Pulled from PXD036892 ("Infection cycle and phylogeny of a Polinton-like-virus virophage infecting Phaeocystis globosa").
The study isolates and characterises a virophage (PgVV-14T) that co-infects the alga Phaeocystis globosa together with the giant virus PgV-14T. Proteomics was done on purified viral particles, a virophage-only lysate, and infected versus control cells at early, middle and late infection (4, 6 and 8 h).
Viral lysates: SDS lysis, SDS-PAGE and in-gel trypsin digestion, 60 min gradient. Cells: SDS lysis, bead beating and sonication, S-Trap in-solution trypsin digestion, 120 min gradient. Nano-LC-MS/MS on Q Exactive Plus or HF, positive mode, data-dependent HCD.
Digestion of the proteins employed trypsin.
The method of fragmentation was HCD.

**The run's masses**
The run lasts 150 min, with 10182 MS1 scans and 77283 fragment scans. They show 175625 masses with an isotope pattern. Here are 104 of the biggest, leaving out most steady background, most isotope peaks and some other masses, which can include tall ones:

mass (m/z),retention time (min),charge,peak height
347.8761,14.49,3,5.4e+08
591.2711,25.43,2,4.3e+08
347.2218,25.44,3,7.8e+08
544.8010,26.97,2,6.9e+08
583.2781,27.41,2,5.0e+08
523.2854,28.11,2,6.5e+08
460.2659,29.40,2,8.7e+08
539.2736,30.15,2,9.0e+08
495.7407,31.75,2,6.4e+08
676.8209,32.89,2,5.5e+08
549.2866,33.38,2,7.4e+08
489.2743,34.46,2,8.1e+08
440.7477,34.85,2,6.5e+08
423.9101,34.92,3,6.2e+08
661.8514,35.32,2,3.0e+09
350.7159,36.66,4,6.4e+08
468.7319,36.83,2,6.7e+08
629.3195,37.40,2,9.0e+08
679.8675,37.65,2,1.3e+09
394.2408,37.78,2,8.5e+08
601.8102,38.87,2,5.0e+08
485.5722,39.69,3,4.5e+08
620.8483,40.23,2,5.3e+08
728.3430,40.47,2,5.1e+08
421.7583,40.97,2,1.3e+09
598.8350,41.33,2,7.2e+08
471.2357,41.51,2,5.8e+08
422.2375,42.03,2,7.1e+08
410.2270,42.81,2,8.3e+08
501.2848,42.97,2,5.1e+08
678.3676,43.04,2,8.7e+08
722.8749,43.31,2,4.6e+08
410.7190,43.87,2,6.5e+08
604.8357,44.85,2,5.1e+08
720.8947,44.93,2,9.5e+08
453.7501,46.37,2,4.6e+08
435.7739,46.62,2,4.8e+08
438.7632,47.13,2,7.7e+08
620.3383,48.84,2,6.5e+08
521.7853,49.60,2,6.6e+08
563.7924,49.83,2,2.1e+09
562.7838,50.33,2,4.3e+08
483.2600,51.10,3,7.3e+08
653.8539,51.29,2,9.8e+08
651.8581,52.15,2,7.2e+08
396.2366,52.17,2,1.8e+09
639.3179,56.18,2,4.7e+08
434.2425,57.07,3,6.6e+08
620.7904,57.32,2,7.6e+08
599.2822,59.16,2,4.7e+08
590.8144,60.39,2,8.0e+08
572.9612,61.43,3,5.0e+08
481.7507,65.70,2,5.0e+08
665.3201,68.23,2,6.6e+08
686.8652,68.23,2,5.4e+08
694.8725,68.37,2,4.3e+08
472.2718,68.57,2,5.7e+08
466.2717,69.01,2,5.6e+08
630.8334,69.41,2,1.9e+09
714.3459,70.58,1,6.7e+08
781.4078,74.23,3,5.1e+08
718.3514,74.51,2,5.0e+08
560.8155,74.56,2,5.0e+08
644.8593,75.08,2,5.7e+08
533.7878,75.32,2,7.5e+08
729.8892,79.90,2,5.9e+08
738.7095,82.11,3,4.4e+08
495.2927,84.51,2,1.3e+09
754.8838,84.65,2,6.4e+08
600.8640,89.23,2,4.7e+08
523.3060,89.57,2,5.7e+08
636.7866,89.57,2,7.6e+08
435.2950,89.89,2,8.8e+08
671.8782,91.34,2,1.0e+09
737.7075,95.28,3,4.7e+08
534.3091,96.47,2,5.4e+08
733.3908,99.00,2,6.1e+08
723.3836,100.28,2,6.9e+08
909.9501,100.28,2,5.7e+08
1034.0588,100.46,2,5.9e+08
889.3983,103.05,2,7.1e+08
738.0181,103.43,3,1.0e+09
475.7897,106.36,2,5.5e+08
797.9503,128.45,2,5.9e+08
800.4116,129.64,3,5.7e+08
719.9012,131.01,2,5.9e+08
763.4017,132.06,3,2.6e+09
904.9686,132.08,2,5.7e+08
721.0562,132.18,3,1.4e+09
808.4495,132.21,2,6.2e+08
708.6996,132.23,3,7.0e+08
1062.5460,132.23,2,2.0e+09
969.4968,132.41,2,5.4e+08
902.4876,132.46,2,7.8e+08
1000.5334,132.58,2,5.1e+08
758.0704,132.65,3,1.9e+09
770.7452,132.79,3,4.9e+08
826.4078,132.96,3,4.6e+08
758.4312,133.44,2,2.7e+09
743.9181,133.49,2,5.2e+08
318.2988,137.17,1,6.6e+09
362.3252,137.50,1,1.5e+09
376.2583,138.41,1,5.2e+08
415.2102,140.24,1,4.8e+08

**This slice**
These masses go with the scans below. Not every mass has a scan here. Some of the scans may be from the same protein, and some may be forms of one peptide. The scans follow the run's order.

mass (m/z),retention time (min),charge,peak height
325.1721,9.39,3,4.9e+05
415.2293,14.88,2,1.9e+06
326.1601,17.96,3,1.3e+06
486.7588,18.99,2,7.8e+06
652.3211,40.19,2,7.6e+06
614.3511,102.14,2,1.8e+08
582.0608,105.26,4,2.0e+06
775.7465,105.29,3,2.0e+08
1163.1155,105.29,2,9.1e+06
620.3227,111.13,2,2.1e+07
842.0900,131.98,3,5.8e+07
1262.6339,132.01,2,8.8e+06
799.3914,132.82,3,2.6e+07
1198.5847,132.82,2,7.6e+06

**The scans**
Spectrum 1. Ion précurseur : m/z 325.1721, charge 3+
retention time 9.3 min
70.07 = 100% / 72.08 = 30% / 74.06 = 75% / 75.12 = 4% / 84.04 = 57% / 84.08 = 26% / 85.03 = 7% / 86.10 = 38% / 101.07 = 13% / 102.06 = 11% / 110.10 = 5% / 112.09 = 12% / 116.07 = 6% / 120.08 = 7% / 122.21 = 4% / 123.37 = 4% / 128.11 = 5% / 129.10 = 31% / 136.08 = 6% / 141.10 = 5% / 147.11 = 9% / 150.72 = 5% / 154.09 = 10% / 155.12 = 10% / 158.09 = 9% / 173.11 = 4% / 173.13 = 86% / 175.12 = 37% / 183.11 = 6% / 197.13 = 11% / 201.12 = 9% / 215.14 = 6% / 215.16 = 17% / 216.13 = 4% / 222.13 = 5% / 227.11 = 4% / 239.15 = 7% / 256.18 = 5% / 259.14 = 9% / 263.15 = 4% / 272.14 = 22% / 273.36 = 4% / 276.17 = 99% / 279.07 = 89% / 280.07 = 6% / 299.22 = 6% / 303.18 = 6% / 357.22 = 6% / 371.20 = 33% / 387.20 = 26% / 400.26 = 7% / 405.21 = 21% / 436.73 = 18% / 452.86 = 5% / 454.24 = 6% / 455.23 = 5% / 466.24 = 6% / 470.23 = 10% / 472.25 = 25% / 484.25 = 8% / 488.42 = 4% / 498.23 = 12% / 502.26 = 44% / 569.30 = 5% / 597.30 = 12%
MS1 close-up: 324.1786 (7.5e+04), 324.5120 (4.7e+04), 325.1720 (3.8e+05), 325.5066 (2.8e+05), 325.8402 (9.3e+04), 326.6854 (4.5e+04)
Leading candidate: TVRDPETR, probability 0.99
Fragment annotation:
175.12  y1
276.17  y2
405.21  y3
502.26  y4
387.20  y6(2+)
436.73  y7(2+)
201.12  b2
357.22  b3
472.25  b4
569.30  b5
158.09  y1-NH3
259.14  y2-NH3
484.25  y4-H2O
183.11  b2-H2O
454.24  b4-H2O
74.06  a1
173.13  a2
256.18  VR internal
272.14  RD internal
371.20  VRD internal
498.23  RDPE internal
70.07  Imm-P
72.08  Imm-V
84.04  Imm-E-H2O
102.06  Imm-E
112.09  Imm-R-NH3

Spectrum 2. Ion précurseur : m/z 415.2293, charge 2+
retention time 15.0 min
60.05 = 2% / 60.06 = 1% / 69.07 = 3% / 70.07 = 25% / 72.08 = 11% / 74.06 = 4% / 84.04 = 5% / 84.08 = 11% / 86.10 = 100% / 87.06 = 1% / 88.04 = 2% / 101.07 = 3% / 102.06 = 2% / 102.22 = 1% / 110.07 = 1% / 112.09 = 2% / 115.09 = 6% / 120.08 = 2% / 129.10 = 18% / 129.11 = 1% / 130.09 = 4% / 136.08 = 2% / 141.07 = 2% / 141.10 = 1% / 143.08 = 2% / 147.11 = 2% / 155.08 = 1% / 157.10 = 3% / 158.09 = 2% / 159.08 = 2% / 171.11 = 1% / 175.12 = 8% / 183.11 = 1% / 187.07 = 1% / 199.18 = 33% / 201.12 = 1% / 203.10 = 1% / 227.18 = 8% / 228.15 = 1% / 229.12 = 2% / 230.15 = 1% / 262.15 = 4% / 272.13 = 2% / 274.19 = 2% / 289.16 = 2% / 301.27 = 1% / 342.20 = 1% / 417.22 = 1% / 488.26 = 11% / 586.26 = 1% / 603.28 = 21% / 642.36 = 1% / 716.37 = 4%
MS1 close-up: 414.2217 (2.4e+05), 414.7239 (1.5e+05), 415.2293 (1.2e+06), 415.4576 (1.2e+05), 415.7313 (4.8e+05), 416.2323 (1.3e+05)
Leading candidate: ILDAQNR, probability 0.99
Fragment annotation:
175.12  y1
289.16  y2
417.22  y3
488.26  y4
603.28  y5
716.37  y6
227.18  b2
342.20  b3
158.09  y1-NH3
272.13  y2-NH3
586.26  y5-NH3
199.18  a2
159.08  DA-CO internal
187.07  DA internal
201.12  LD-CO internal
229.12  LD internal
84.04  Imm-Q-NH3
86.10  Imm-L/I
87.06  Imm-N
88.04  Imm-D
101.07  Imm-Q
112.09  Imm-R-NH3
129.11  Imm-R

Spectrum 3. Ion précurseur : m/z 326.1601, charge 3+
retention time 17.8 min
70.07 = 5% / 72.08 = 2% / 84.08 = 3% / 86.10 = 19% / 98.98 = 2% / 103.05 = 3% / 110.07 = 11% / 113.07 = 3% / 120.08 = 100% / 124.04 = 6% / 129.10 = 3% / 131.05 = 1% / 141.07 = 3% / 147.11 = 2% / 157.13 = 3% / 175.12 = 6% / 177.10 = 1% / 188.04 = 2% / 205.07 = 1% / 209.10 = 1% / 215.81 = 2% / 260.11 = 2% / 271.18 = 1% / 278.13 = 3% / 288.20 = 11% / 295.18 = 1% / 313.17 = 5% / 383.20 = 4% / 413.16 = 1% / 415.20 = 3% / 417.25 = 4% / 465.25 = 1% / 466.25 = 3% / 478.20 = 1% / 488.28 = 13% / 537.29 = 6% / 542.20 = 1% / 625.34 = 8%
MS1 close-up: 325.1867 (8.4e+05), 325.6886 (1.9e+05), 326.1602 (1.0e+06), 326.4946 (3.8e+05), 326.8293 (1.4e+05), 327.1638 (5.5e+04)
Leading candidate: FGM[Oxidation]HAEIR, probability 0.99
Fragment annotation:
175.12  y1
288.20  y2
417.25  y3
488.28  y4
625.34  y5
313.17  y5(2+)
415.20  y7(2+)
271.18  y2-NH3
383.20  y7-CH4SO(2+)
177.10  a2
205.07  GM[Oxidation] internal
209.10  HA internal
413.16  GM[Oxidation]HA internal
86.10  Imm-L/I
110.07  Imm-H
120.08  Imm-F

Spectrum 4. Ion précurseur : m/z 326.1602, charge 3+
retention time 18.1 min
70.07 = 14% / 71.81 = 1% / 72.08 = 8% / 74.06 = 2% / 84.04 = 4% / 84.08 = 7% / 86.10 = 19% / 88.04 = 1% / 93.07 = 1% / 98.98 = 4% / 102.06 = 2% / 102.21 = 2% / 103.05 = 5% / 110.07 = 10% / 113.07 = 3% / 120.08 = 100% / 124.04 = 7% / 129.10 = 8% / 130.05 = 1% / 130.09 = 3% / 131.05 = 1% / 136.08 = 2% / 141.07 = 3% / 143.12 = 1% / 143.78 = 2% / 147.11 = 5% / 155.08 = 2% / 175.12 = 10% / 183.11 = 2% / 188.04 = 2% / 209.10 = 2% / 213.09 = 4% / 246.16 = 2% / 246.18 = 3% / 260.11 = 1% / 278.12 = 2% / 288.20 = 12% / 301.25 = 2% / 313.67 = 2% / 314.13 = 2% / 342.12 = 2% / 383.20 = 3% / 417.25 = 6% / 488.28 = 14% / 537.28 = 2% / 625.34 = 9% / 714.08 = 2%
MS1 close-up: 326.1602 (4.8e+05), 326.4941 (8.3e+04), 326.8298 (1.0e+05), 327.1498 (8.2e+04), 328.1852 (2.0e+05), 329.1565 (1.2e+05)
The same precursor as scan 3 and at about the same time. Recurring here: that scan's y1, y2, y3, y4 and y5.
Leading candidate: FGM[Oxidation]HAEIR, probability 0.98
Fragment annotation:
175.12  y1
288.20  y2
417.25  y3
488.28  y4
625.34  y5
209.10  HA internal
342.12  GM[Oxidation]H internal
84.04  Imm-E-H2O
86.10  Imm-L/I
102.06  Imm-E
110.07  Imm-H
120.08  Imm-F

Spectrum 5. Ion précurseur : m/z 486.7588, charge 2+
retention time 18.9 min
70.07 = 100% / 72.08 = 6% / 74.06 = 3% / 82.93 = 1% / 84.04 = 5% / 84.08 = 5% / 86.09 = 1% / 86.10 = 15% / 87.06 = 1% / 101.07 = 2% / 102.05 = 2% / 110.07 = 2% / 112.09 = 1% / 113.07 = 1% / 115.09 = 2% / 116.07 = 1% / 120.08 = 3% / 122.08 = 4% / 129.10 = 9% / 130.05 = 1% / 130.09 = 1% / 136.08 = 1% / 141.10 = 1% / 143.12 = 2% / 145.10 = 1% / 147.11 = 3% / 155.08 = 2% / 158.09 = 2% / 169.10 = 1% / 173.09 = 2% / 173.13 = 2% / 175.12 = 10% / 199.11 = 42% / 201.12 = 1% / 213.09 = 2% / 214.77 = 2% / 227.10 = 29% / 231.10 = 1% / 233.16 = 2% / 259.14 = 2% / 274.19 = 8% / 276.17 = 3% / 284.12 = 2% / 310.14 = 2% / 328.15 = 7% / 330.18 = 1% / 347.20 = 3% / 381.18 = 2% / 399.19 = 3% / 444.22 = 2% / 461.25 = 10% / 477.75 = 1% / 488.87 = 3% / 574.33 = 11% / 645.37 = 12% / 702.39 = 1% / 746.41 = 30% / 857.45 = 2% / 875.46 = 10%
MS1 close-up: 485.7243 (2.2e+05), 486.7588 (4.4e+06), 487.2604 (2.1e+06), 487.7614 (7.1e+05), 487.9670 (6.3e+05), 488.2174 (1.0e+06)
Leading candidate: PETALNATR, probability 0.99
Fragment annotation:
175.12  y1
276.17  y2
347.20  y3
461.25  y4
574.33  y5
645.37  y6
746.41  y7
875.46  y8
227.10  b2
328.15  b3
399.19  b4
158.09  y1-NH3
259.14  y2-NH3
330.18  y3-NH3
444.22  y4-NH3
857.45  y8-H2O
310.14  b3-H2O
381.18  b4-H2O
199.11  a2
477.75  precursor-H2O(2+)
145.10  TA-CO internal
155.08  TA-H2O internal
173.09  TA internal
213.09  ET-H2O internal
231.10  ET internal
70.07  Imm-P
74.06  Imm-T
84.04  Imm-E-H2O
86.10  Imm-L/I
87.06  Imm-N
102.05  Imm-E
112.09  Imm-R-NH3

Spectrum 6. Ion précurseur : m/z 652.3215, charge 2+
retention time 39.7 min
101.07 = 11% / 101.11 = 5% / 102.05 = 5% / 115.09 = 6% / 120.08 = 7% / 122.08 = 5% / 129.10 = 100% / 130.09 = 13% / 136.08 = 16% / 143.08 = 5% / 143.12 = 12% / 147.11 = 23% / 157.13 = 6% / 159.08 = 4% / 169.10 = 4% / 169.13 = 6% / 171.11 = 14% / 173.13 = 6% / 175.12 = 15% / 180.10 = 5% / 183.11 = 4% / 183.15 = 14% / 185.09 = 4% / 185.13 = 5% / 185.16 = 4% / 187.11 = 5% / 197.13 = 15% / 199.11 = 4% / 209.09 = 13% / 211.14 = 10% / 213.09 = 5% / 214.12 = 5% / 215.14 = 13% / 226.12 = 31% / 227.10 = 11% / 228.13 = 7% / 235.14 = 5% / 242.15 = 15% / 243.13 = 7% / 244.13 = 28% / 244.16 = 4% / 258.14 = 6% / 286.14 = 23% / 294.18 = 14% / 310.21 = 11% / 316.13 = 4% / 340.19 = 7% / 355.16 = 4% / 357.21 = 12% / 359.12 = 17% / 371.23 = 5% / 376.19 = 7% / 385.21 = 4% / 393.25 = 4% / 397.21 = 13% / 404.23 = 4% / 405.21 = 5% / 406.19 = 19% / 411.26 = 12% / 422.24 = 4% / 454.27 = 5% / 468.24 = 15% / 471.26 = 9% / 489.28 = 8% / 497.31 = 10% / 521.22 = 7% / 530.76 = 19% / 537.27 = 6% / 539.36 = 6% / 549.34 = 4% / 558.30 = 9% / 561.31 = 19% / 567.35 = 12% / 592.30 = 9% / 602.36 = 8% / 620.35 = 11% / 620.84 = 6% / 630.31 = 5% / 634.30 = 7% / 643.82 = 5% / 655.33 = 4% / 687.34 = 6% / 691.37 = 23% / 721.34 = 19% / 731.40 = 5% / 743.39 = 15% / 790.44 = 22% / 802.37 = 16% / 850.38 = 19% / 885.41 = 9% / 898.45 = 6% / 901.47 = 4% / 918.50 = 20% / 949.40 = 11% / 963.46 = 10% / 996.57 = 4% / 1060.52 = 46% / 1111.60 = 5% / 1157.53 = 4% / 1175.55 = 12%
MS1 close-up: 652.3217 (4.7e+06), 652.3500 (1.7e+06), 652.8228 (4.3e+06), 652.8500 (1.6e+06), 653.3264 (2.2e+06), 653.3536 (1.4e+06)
Leading candidate: KDPLESIDSGDK, probability 0.99
Fragment annotation:
147.11  y1
406.19  y4
521.22  y5
634.30  y6
721.34  y7
850.38  y8
963.46  y9
1060.52  y10
530.76  y10(2+)
1175.55  y11
244.13  b2
454.27  b4
898.45  b8
1157.53  b11
129.10  y1-H2O
130.09  y1-NH3
226.12  b2-H2O
227.10  b2-NH3
101.11  a1
643.82  precursor-NH3(2+)
340.19  PLE internal
655.33  PLESID internal
102.05  Imm-E

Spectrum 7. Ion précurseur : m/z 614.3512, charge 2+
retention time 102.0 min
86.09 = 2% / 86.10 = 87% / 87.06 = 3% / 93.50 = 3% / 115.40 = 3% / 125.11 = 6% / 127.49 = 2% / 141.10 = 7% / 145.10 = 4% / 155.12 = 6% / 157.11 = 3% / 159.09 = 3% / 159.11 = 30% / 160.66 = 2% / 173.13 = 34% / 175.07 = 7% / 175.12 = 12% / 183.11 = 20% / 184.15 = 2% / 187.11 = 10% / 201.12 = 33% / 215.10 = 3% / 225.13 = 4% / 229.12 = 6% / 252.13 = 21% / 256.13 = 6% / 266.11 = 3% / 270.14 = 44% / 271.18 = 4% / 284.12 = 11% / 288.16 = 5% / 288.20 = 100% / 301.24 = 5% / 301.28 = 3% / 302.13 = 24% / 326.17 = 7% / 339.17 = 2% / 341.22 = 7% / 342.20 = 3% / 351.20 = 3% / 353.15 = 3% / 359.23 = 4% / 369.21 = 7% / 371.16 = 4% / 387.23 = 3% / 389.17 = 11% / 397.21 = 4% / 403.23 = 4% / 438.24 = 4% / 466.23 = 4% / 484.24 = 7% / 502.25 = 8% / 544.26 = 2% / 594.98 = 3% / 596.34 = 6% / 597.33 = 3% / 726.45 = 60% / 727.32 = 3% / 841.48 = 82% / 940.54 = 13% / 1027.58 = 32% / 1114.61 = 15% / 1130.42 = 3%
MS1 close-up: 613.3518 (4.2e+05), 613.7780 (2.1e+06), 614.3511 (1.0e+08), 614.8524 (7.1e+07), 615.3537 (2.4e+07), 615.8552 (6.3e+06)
Leading candidate: LSSVDLPLDLR, probability 0.99
Fragment annotation:
175.12  y1
288.20  y2
403.23  y3
726.45  y6
841.48  y7
940.54  y8
1027.58  y9
1114.61  y10
201.12  b2
387.23  b4
502.25  b5
157.11  y1-H2O
271.18  y2-NH3
596.34  y5-NH3
183.11  b2-H2O
270.14  b3-H2O
369.21  b4-H2O
484.24  b5-H2O
173.13  a2
359.23  a4
159.11  SV-CO internal
175.07  SS internal
187.11  SV internal
215.10  VD internal
229.12  DL internal
284.12  SVD-H2O internal
302.13  SVD internal
326.17  DLP internal
342.20  LDL internal
389.17  SSVD internal
86.10  Imm-L/I

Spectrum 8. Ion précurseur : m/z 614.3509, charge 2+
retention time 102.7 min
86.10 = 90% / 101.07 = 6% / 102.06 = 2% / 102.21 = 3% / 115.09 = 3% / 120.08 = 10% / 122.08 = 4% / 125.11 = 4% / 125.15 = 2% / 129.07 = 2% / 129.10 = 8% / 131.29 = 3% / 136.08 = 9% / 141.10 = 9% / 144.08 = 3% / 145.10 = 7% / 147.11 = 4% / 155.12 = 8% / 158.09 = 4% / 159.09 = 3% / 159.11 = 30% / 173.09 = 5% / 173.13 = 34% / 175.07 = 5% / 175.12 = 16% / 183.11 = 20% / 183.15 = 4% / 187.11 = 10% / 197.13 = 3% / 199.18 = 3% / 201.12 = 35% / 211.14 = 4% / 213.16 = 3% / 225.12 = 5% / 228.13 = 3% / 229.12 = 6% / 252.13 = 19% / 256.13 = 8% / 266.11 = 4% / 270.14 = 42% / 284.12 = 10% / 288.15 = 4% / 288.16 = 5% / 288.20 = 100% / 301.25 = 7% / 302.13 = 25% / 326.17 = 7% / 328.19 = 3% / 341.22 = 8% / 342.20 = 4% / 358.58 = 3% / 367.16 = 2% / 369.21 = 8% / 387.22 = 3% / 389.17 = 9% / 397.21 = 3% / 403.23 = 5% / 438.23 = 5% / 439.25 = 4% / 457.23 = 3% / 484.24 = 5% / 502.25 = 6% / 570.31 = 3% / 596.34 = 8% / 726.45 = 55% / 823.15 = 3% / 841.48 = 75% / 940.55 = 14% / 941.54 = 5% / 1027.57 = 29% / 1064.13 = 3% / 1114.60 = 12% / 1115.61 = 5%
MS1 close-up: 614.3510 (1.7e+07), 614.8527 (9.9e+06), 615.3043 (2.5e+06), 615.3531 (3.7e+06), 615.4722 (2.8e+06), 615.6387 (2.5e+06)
Same precursor as scan 7. Recurring here: that scan's y1, y2, y3, y6, y7, y8, y9 and y10.
Leading candidate: LSSVDLPLDLR, probability 0.99
Fragment annotation:
175.12  y1
288.20  y2
403.23  y3
726.45  y6
841.48  y7
940.55  y8
1027.57  y9
1114.60  y10
201.12  b2
288.16  b3
387.22  b4
502.25  b5
158.09  y1-NH3
596.34  y5-NH3
183.11  b2-H2O
270.14  b3-H2O
369.21  b4-H2O
484.24  b5-H2O
173.13  a2
159.11  SV-CO internal
175.07  SS internal
183.15  LP-CO internal
187.11  SV internal
211.14  LP internal
229.12  DL internal
284.12  SVD-H2O internal
302.13  SVD internal
326.17  DLP internal
328.19  VDL internal
342.20  LDL internal
389.17  SSVD internal
439.25  DLPL internal
86.10  Imm-L/I

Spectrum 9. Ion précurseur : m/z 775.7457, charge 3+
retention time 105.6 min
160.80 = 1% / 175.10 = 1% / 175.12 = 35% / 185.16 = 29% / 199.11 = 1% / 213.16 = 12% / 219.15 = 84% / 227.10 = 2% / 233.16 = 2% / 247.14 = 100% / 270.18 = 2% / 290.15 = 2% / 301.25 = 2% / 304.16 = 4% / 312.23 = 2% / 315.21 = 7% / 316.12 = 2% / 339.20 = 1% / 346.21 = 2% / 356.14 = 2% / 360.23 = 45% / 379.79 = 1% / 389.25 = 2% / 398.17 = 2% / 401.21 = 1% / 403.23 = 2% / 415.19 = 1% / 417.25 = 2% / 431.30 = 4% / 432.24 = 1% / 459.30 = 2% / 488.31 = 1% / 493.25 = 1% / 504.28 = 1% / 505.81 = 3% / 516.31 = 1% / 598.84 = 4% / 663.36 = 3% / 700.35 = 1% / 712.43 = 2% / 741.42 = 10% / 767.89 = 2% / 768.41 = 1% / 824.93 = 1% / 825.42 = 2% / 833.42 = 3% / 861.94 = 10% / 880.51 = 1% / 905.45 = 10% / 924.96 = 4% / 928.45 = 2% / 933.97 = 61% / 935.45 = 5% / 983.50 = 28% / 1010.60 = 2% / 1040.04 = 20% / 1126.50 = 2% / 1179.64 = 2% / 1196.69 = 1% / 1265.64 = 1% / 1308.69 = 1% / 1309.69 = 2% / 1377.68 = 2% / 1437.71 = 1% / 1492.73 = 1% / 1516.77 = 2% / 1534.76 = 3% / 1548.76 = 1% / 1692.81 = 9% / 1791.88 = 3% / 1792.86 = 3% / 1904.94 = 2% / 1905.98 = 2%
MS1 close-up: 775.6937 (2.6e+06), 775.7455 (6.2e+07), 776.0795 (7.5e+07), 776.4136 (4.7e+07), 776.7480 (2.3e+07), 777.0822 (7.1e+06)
Leading candidate: FVLVGSGNPEEGELRPQLLDR, probability 0.99
Fragment annotation:
175.12  y1
290.15  y2
403.23  y3
741.42  y6
1010.60  y8
505.81  y8(2+)
598.84  y10(2+)
663.36  y11(2+)
833.42  y14(2+)
861.94  y15(2+)
933.97  y17(2+)
983.50  y18(2+)
1040.04  y19(2+)
247.14  b2
360.23  b3
459.30  b4
516.31  b5
905.45  b17(2+)
880.51  y7-NH3
1179.64  y10-NH3
1308.69  y11-NH3
1437.71  y12-NH3
767.89  y13-NH3(2+)
824.93  y14-NH3(2+)
924.96  y17-H2O(2+)
1791.88  b17-H2O
1792.86  b17-NH3
1905.98  b18-NH3
219.15  a2
431.30  a4
185.16  VL-CO internal
199.11  PE-CO internal
213.16  VL internal
227.10  PE internal
312.23  VLV internal
316.12  GSGN internal
339.20  PQL internal
356.14  PEE internal
398.17  GNPE internal
1309.69  y11-NH3 isotope

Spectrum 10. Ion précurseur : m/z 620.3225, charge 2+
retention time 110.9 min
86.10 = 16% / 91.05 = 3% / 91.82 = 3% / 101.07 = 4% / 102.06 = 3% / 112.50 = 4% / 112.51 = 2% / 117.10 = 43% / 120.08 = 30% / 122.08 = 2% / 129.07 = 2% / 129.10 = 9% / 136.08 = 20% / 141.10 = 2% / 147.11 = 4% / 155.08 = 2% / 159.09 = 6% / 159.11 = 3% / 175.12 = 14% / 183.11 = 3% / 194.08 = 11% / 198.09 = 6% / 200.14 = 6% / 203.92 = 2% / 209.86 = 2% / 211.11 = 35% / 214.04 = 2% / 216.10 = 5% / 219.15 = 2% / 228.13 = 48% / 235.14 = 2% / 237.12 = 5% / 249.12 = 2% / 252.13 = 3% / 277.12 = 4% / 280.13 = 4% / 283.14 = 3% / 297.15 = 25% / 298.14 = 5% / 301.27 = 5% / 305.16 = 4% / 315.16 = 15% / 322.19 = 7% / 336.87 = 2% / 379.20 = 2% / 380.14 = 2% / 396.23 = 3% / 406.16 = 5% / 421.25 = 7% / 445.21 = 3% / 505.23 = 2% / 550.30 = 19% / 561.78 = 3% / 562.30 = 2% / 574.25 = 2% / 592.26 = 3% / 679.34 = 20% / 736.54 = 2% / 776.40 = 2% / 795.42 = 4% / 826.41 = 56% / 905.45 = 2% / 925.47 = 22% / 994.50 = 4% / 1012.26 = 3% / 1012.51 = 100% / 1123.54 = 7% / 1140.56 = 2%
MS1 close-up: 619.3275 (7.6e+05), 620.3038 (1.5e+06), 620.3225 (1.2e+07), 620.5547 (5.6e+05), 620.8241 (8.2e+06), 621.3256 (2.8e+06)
Leading candidate: VQSVFEEVFR, probability 0.99
Fragment annotation:
175.12  y1
322.19  y2
421.25  y3
550.30  y4
679.34  y5
826.41  y6
925.47  y7
1012.51  y8
1140.56  y9
228.13  b2
315.16  b3
305.16  y2-NH3
994.50  y8-H2O
1123.54  y9-NH3
561.78  y9-H2O(2+)
211.11  b2-NH3
297.15  b3-H2O
298.14  b3-NH3
396.23  b4-H2O
200.14  a2
198.09  QS-H2O internal
216.10  QS internal
249.12  FE-CO internal
277.12  FE internal
406.16  FEE internal
505.23  VFEE internal
101.07  Imm-Q
102.06  Imm-E
120.08  Imm-F

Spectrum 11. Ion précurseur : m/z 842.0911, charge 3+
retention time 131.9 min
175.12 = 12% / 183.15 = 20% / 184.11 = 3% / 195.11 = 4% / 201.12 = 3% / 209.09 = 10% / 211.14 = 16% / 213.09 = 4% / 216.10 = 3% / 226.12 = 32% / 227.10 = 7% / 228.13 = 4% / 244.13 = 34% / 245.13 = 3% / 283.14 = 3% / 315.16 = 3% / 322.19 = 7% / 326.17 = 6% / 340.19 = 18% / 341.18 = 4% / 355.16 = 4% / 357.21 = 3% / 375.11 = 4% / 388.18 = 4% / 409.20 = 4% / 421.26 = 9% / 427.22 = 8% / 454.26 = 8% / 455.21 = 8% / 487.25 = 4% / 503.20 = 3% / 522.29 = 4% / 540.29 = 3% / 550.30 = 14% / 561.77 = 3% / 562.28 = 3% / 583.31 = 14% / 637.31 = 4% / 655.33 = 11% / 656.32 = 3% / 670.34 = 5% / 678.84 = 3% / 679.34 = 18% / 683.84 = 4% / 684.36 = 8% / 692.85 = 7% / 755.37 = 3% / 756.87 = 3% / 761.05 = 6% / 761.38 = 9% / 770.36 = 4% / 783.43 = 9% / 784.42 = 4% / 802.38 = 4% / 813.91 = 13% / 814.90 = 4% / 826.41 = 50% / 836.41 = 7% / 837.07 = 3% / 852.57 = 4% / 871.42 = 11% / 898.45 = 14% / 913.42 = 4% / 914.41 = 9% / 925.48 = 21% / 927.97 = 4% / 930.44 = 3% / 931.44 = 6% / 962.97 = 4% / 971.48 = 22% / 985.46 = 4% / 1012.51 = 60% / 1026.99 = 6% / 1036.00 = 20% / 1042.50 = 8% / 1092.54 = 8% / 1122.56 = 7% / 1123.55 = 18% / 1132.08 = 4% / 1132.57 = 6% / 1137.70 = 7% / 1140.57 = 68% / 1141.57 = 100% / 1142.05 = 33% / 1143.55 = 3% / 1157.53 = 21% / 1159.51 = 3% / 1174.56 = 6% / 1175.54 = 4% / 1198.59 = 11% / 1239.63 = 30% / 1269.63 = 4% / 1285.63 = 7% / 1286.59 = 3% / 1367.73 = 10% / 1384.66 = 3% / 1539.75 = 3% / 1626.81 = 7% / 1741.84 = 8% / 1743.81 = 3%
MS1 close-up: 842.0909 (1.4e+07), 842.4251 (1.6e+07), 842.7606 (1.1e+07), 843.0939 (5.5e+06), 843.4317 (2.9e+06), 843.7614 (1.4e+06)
Relative to scan 6, this peptide measures about 1220.62 Da heavier. Shared peaks include scan 6's b2, b4, b8 and b11. Moved by the same mass: scan 6's y1 to 1367.73 (y11 here), y4 to 1626.81 (y14 here), y5 to 1741.84 (y15 here).
Leading candidate: KDPLESIDSGDKVQSVFEEVFR, probability 0.99
Fragment annotation:
175.12  y1
322.19  y2
421.26  y3
550.30  y4
679.34  y5
826.41  y6
925.48  y7
1012.51  y8
1140.57  y9
1239.63  y10
1367.73  y11
1626.81  y14
813.91  y14(2+)
1741.84  y15
871.42  y15(2+)
927.97  y16(2+)
971.48  y17(2+)
1036.00  y18(2+)
1092.54  y19(2+)
761.05  y20(3+)
1198.59  y21(2+)
244.13  b2
341.18  b3
454.26  b4
583.31  b5
670.34  b6
783.43  b7
898.45  b8
1042.50  b10
1157.53  b11
1285.63  b12
692.85  b13(2+)
1122.56  y9-H2O
1123.55  y9-NH3
562.28  y9-NH3(2+)
761.38  y13-H2O(2+)
962.97  y17-NH3(2+)
1026.99  y18-H2O(2+)
226.12  b2-H2O
227.10  b2-NH3
683.84  b13-H2O(2+)
836.41  precursor-NH3(3+)
183.15  PL-CO internal
201.12  SI internal
211.14  PL internal
213.09  DP internal
216.10  QS internal
228.13  VQ internal
326.17  DPL internal
340.19  PLE internal
375.11  DSGD internal
427.22  PLES internal
455.21  DPLE internal
655.33  PLESID internal

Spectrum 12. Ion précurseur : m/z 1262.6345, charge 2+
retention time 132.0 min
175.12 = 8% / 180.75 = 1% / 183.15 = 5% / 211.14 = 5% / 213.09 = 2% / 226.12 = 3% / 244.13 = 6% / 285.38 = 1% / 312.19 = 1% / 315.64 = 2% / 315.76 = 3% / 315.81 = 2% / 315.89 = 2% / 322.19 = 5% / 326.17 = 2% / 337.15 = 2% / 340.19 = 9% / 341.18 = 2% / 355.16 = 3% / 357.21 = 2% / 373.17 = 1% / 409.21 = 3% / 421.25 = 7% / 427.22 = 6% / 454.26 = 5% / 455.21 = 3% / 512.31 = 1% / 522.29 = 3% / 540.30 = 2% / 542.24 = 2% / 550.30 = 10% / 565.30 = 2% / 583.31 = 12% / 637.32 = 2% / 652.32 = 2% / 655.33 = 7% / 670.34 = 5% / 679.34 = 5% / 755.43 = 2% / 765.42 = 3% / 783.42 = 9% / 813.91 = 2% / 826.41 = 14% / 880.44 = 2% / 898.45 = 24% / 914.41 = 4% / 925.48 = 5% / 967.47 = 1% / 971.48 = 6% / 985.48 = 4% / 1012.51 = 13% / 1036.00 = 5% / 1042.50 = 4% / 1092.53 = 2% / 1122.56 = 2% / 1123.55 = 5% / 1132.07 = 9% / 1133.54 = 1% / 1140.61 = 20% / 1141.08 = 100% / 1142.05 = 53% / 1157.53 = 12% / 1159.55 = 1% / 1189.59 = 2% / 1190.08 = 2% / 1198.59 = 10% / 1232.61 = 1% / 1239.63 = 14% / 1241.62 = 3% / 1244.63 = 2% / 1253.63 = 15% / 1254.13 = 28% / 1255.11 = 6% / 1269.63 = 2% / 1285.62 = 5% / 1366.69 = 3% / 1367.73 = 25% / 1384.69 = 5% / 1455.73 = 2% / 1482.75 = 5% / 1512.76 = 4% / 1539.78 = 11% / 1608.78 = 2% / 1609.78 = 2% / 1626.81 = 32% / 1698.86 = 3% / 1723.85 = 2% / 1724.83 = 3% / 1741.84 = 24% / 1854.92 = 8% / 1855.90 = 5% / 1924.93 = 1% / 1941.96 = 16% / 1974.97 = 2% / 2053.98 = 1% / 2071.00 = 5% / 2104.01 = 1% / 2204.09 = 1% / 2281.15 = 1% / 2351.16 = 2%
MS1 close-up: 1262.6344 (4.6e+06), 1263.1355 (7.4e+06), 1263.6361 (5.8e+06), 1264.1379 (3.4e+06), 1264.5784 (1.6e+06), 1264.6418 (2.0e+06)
Same neutral mass as scan 11, at another charge and at about the same time. Recurring here: that scan's y11, y14, y14(2+), y15, y17(2+), y18(2+), y19(2+) and y21(2+).
Leading candidate: KDPLESIDSGDKVQSVFEEVFR, probability 0.99
Fragment annotation:
175.12  y1
322.19  y2
421.25  y3
550.30  y4
679.34  y5
826.41  y6
925.48  y7
1012.51  y8
1239.63  y10
1367.73  y11
1482.75  y12
1539.78  y13
1626.81  y14
813.91  y14(2+)
1741.84  y15
1854.92  y16
1941.96  y17
971.48  y17(2+)
2071.00  y18
1036.00  y18(2+)
1092.53  y19(2+)
2281.15  y20
1141.08  y20(2+)
1198.59  y21(2+)
244.13  b2
341.18  b3
454.26  b4
583.31  b5
670.34  b6
783.42  b7
898.45  b8
985.48  b9
1042.50  b10
1157.53  b11
1285.62  b12
1384.69  b13
1512.76  b14
1698.86  b16
1974.97  b18
2104.01  b19
1122.56  y9-H2O
1123.55  y9-NH3
1609.78  y14-NH3
1924.93  y17-NH3
2053.98  y18-NH3
1132.07  y20-H2O(2+)
1190.08  y21-NH3(2+)
226.12  b2-H2O
565.30  b5-H2O
652.32  b6-H2O
765.42  b7-H2O
880.44  b8-H2O
967.47  b9-H2O
1366.69  b13-H2O
755.43  a7
1253.63  precursor-H2O(2+)
183.15  PL-CO internal
211.14  PL internal
213.09  DP internal
326.17  DPL internal
340.19  PLE internal
373.17  IDSG internal
427.22  PLES internal
540.30  PLESI internal
655.33  PLESID internal
1254.13  precursor-H2O(2+) isotope

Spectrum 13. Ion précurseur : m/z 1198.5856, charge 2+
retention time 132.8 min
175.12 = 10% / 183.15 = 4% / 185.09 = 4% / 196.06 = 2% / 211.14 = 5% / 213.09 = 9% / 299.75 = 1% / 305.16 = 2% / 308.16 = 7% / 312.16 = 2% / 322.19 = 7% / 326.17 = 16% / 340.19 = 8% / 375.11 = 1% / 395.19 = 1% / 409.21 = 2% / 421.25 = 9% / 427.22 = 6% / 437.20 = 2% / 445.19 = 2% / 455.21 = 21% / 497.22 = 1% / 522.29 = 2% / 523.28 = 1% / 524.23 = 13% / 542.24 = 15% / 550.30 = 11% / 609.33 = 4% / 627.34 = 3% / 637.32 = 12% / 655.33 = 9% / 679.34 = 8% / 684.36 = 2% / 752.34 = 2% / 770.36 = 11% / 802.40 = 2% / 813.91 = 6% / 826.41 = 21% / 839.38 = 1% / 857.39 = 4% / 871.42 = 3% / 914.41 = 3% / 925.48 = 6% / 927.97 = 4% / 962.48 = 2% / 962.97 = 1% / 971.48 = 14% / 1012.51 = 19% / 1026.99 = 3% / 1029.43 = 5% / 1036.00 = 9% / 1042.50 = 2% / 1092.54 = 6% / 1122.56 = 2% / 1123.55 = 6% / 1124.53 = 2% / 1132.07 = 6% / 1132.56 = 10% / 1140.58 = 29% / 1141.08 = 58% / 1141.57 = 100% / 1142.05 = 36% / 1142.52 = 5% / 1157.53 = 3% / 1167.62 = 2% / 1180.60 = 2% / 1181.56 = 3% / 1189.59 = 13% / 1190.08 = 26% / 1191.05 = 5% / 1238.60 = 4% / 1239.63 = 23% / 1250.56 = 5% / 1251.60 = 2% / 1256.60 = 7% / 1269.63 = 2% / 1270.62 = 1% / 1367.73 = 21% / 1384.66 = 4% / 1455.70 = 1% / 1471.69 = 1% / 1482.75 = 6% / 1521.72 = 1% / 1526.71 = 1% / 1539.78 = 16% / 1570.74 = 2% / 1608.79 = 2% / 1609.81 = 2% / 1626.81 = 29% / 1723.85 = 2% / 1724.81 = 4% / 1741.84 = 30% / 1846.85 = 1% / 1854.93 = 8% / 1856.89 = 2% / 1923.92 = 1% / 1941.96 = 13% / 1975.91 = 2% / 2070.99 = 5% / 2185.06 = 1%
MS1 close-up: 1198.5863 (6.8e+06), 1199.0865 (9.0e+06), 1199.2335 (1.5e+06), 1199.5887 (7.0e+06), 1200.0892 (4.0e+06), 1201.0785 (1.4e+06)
Relative to scan 11, the neutral mass is about 128.09 Da lighter. The peaks in common include that scan's y14, y14(2+), y15, y15(2+), y16(2+), y17(2+), y18(2+) and y19(2+). Shifted by that mass: that scan's b3 to 213.09 (b2 here), b4 to 326.17 (b3 here), b5 to 455.21 (b4 here), b6 to 542.24 (b5 here), b7 to 655.33 (b6 here).
Leading candidate: DPLESIDSGDKVQSVFEEVFR, probability 0.99
Fragment annotation:
175.12  y1
322.19  y2
421.25  y3
550.30  y4
679.34  y5
826.41  y6
925.48  y7
1012.51  y8
1239.63  y10
1367.73  y11
684.36  y11(2+)
1482.75  y12
1539.78  y13
1626.81  y14
813.91  y14(2+)
1741.84  y15
871.42  y15(2+)
1854.93  y16
927.97  y16(2+)
1941.96  y17
971.48  y17(2+)
2070.99  y18
1036.00  y18(2+)
1092.54  y19(2+)
1141.08  y20(2+)
213.09  b2
326.17  b3
455.21  b4
542.24  b5
655.33  b6
770.36  b7
857.39  b8
914.41  b9
1029.43  b10
1157.53  b11
1256.60  b12
1384.66  b13
1471.69  b14
1846.85  b17
1975.91  b18
305.16  y2-NH3
1122.56  y9-H2O
1123.55  y9-NH3
1608.79  y14-H2O
1724.81  y15-NH3
962.97  y17-NH3(2+)
1026.99  y18-H2O(2+)
1132.07  y20-H2O(2+)
1132.56  y20-NH3(2+)
308.16  b3-H2O
437.20  b4-H2O
524.23  b5-H2O
637.32  b6-H2O
752.34  b7-H2O
839.38  b8-H2O
1238.60  b12-H2O
185.09  a2
627.34  a6
1190.08  precursor-NH3(2+)
183.15  PL-CO internal
211.14  PL internal
340.19  PLE internal
375.11  DSGD internal
445.19  ESID internal
1141.57  y20(2+) isotope

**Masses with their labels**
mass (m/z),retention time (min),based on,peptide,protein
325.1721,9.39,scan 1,TVRDPETR,chlL
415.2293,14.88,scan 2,ILDAQNR,chlL
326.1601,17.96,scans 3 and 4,FGM[Oxidation]HAEIR,chlL
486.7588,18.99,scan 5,PETALNATR,chlL
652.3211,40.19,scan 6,KDPLESIDSGDK,chlL
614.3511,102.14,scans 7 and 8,LSSVDLPLDLR,chlL
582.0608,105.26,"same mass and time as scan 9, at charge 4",FVLVGSGNPEEGELRPQLLDR,chlL
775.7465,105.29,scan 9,FVLVGSGNPEEGELRPQLLDR,chlL
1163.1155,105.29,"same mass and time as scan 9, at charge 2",FVLVGSGNPEEGELRPQLLDR,chlL
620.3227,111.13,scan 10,VQSVFEEVFR,chlL
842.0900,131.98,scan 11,KDPLESIDSGDKVQSVFEEVFR,chlL
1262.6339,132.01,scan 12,KDPLESIDSGDKVQSVFEEVFR,chlL
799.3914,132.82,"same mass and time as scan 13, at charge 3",DPLESIDSGDKVQSVFEEVFR,chlL
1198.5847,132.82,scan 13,DPLESIDSGDKVQSVFEEVFR,chlL

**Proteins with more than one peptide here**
- Scans 1, 2, 3, 4, 5, 6, 7, 8, 9, 10, 11, 12 and 13: 10 peptides of Mg-protoporphyrin IX chelatase (chlL, R9ZSC9, Phaeocystis globosa). These scans cover residues 191-227, 241-249, 259-276 and 332-353 of its 353 residues.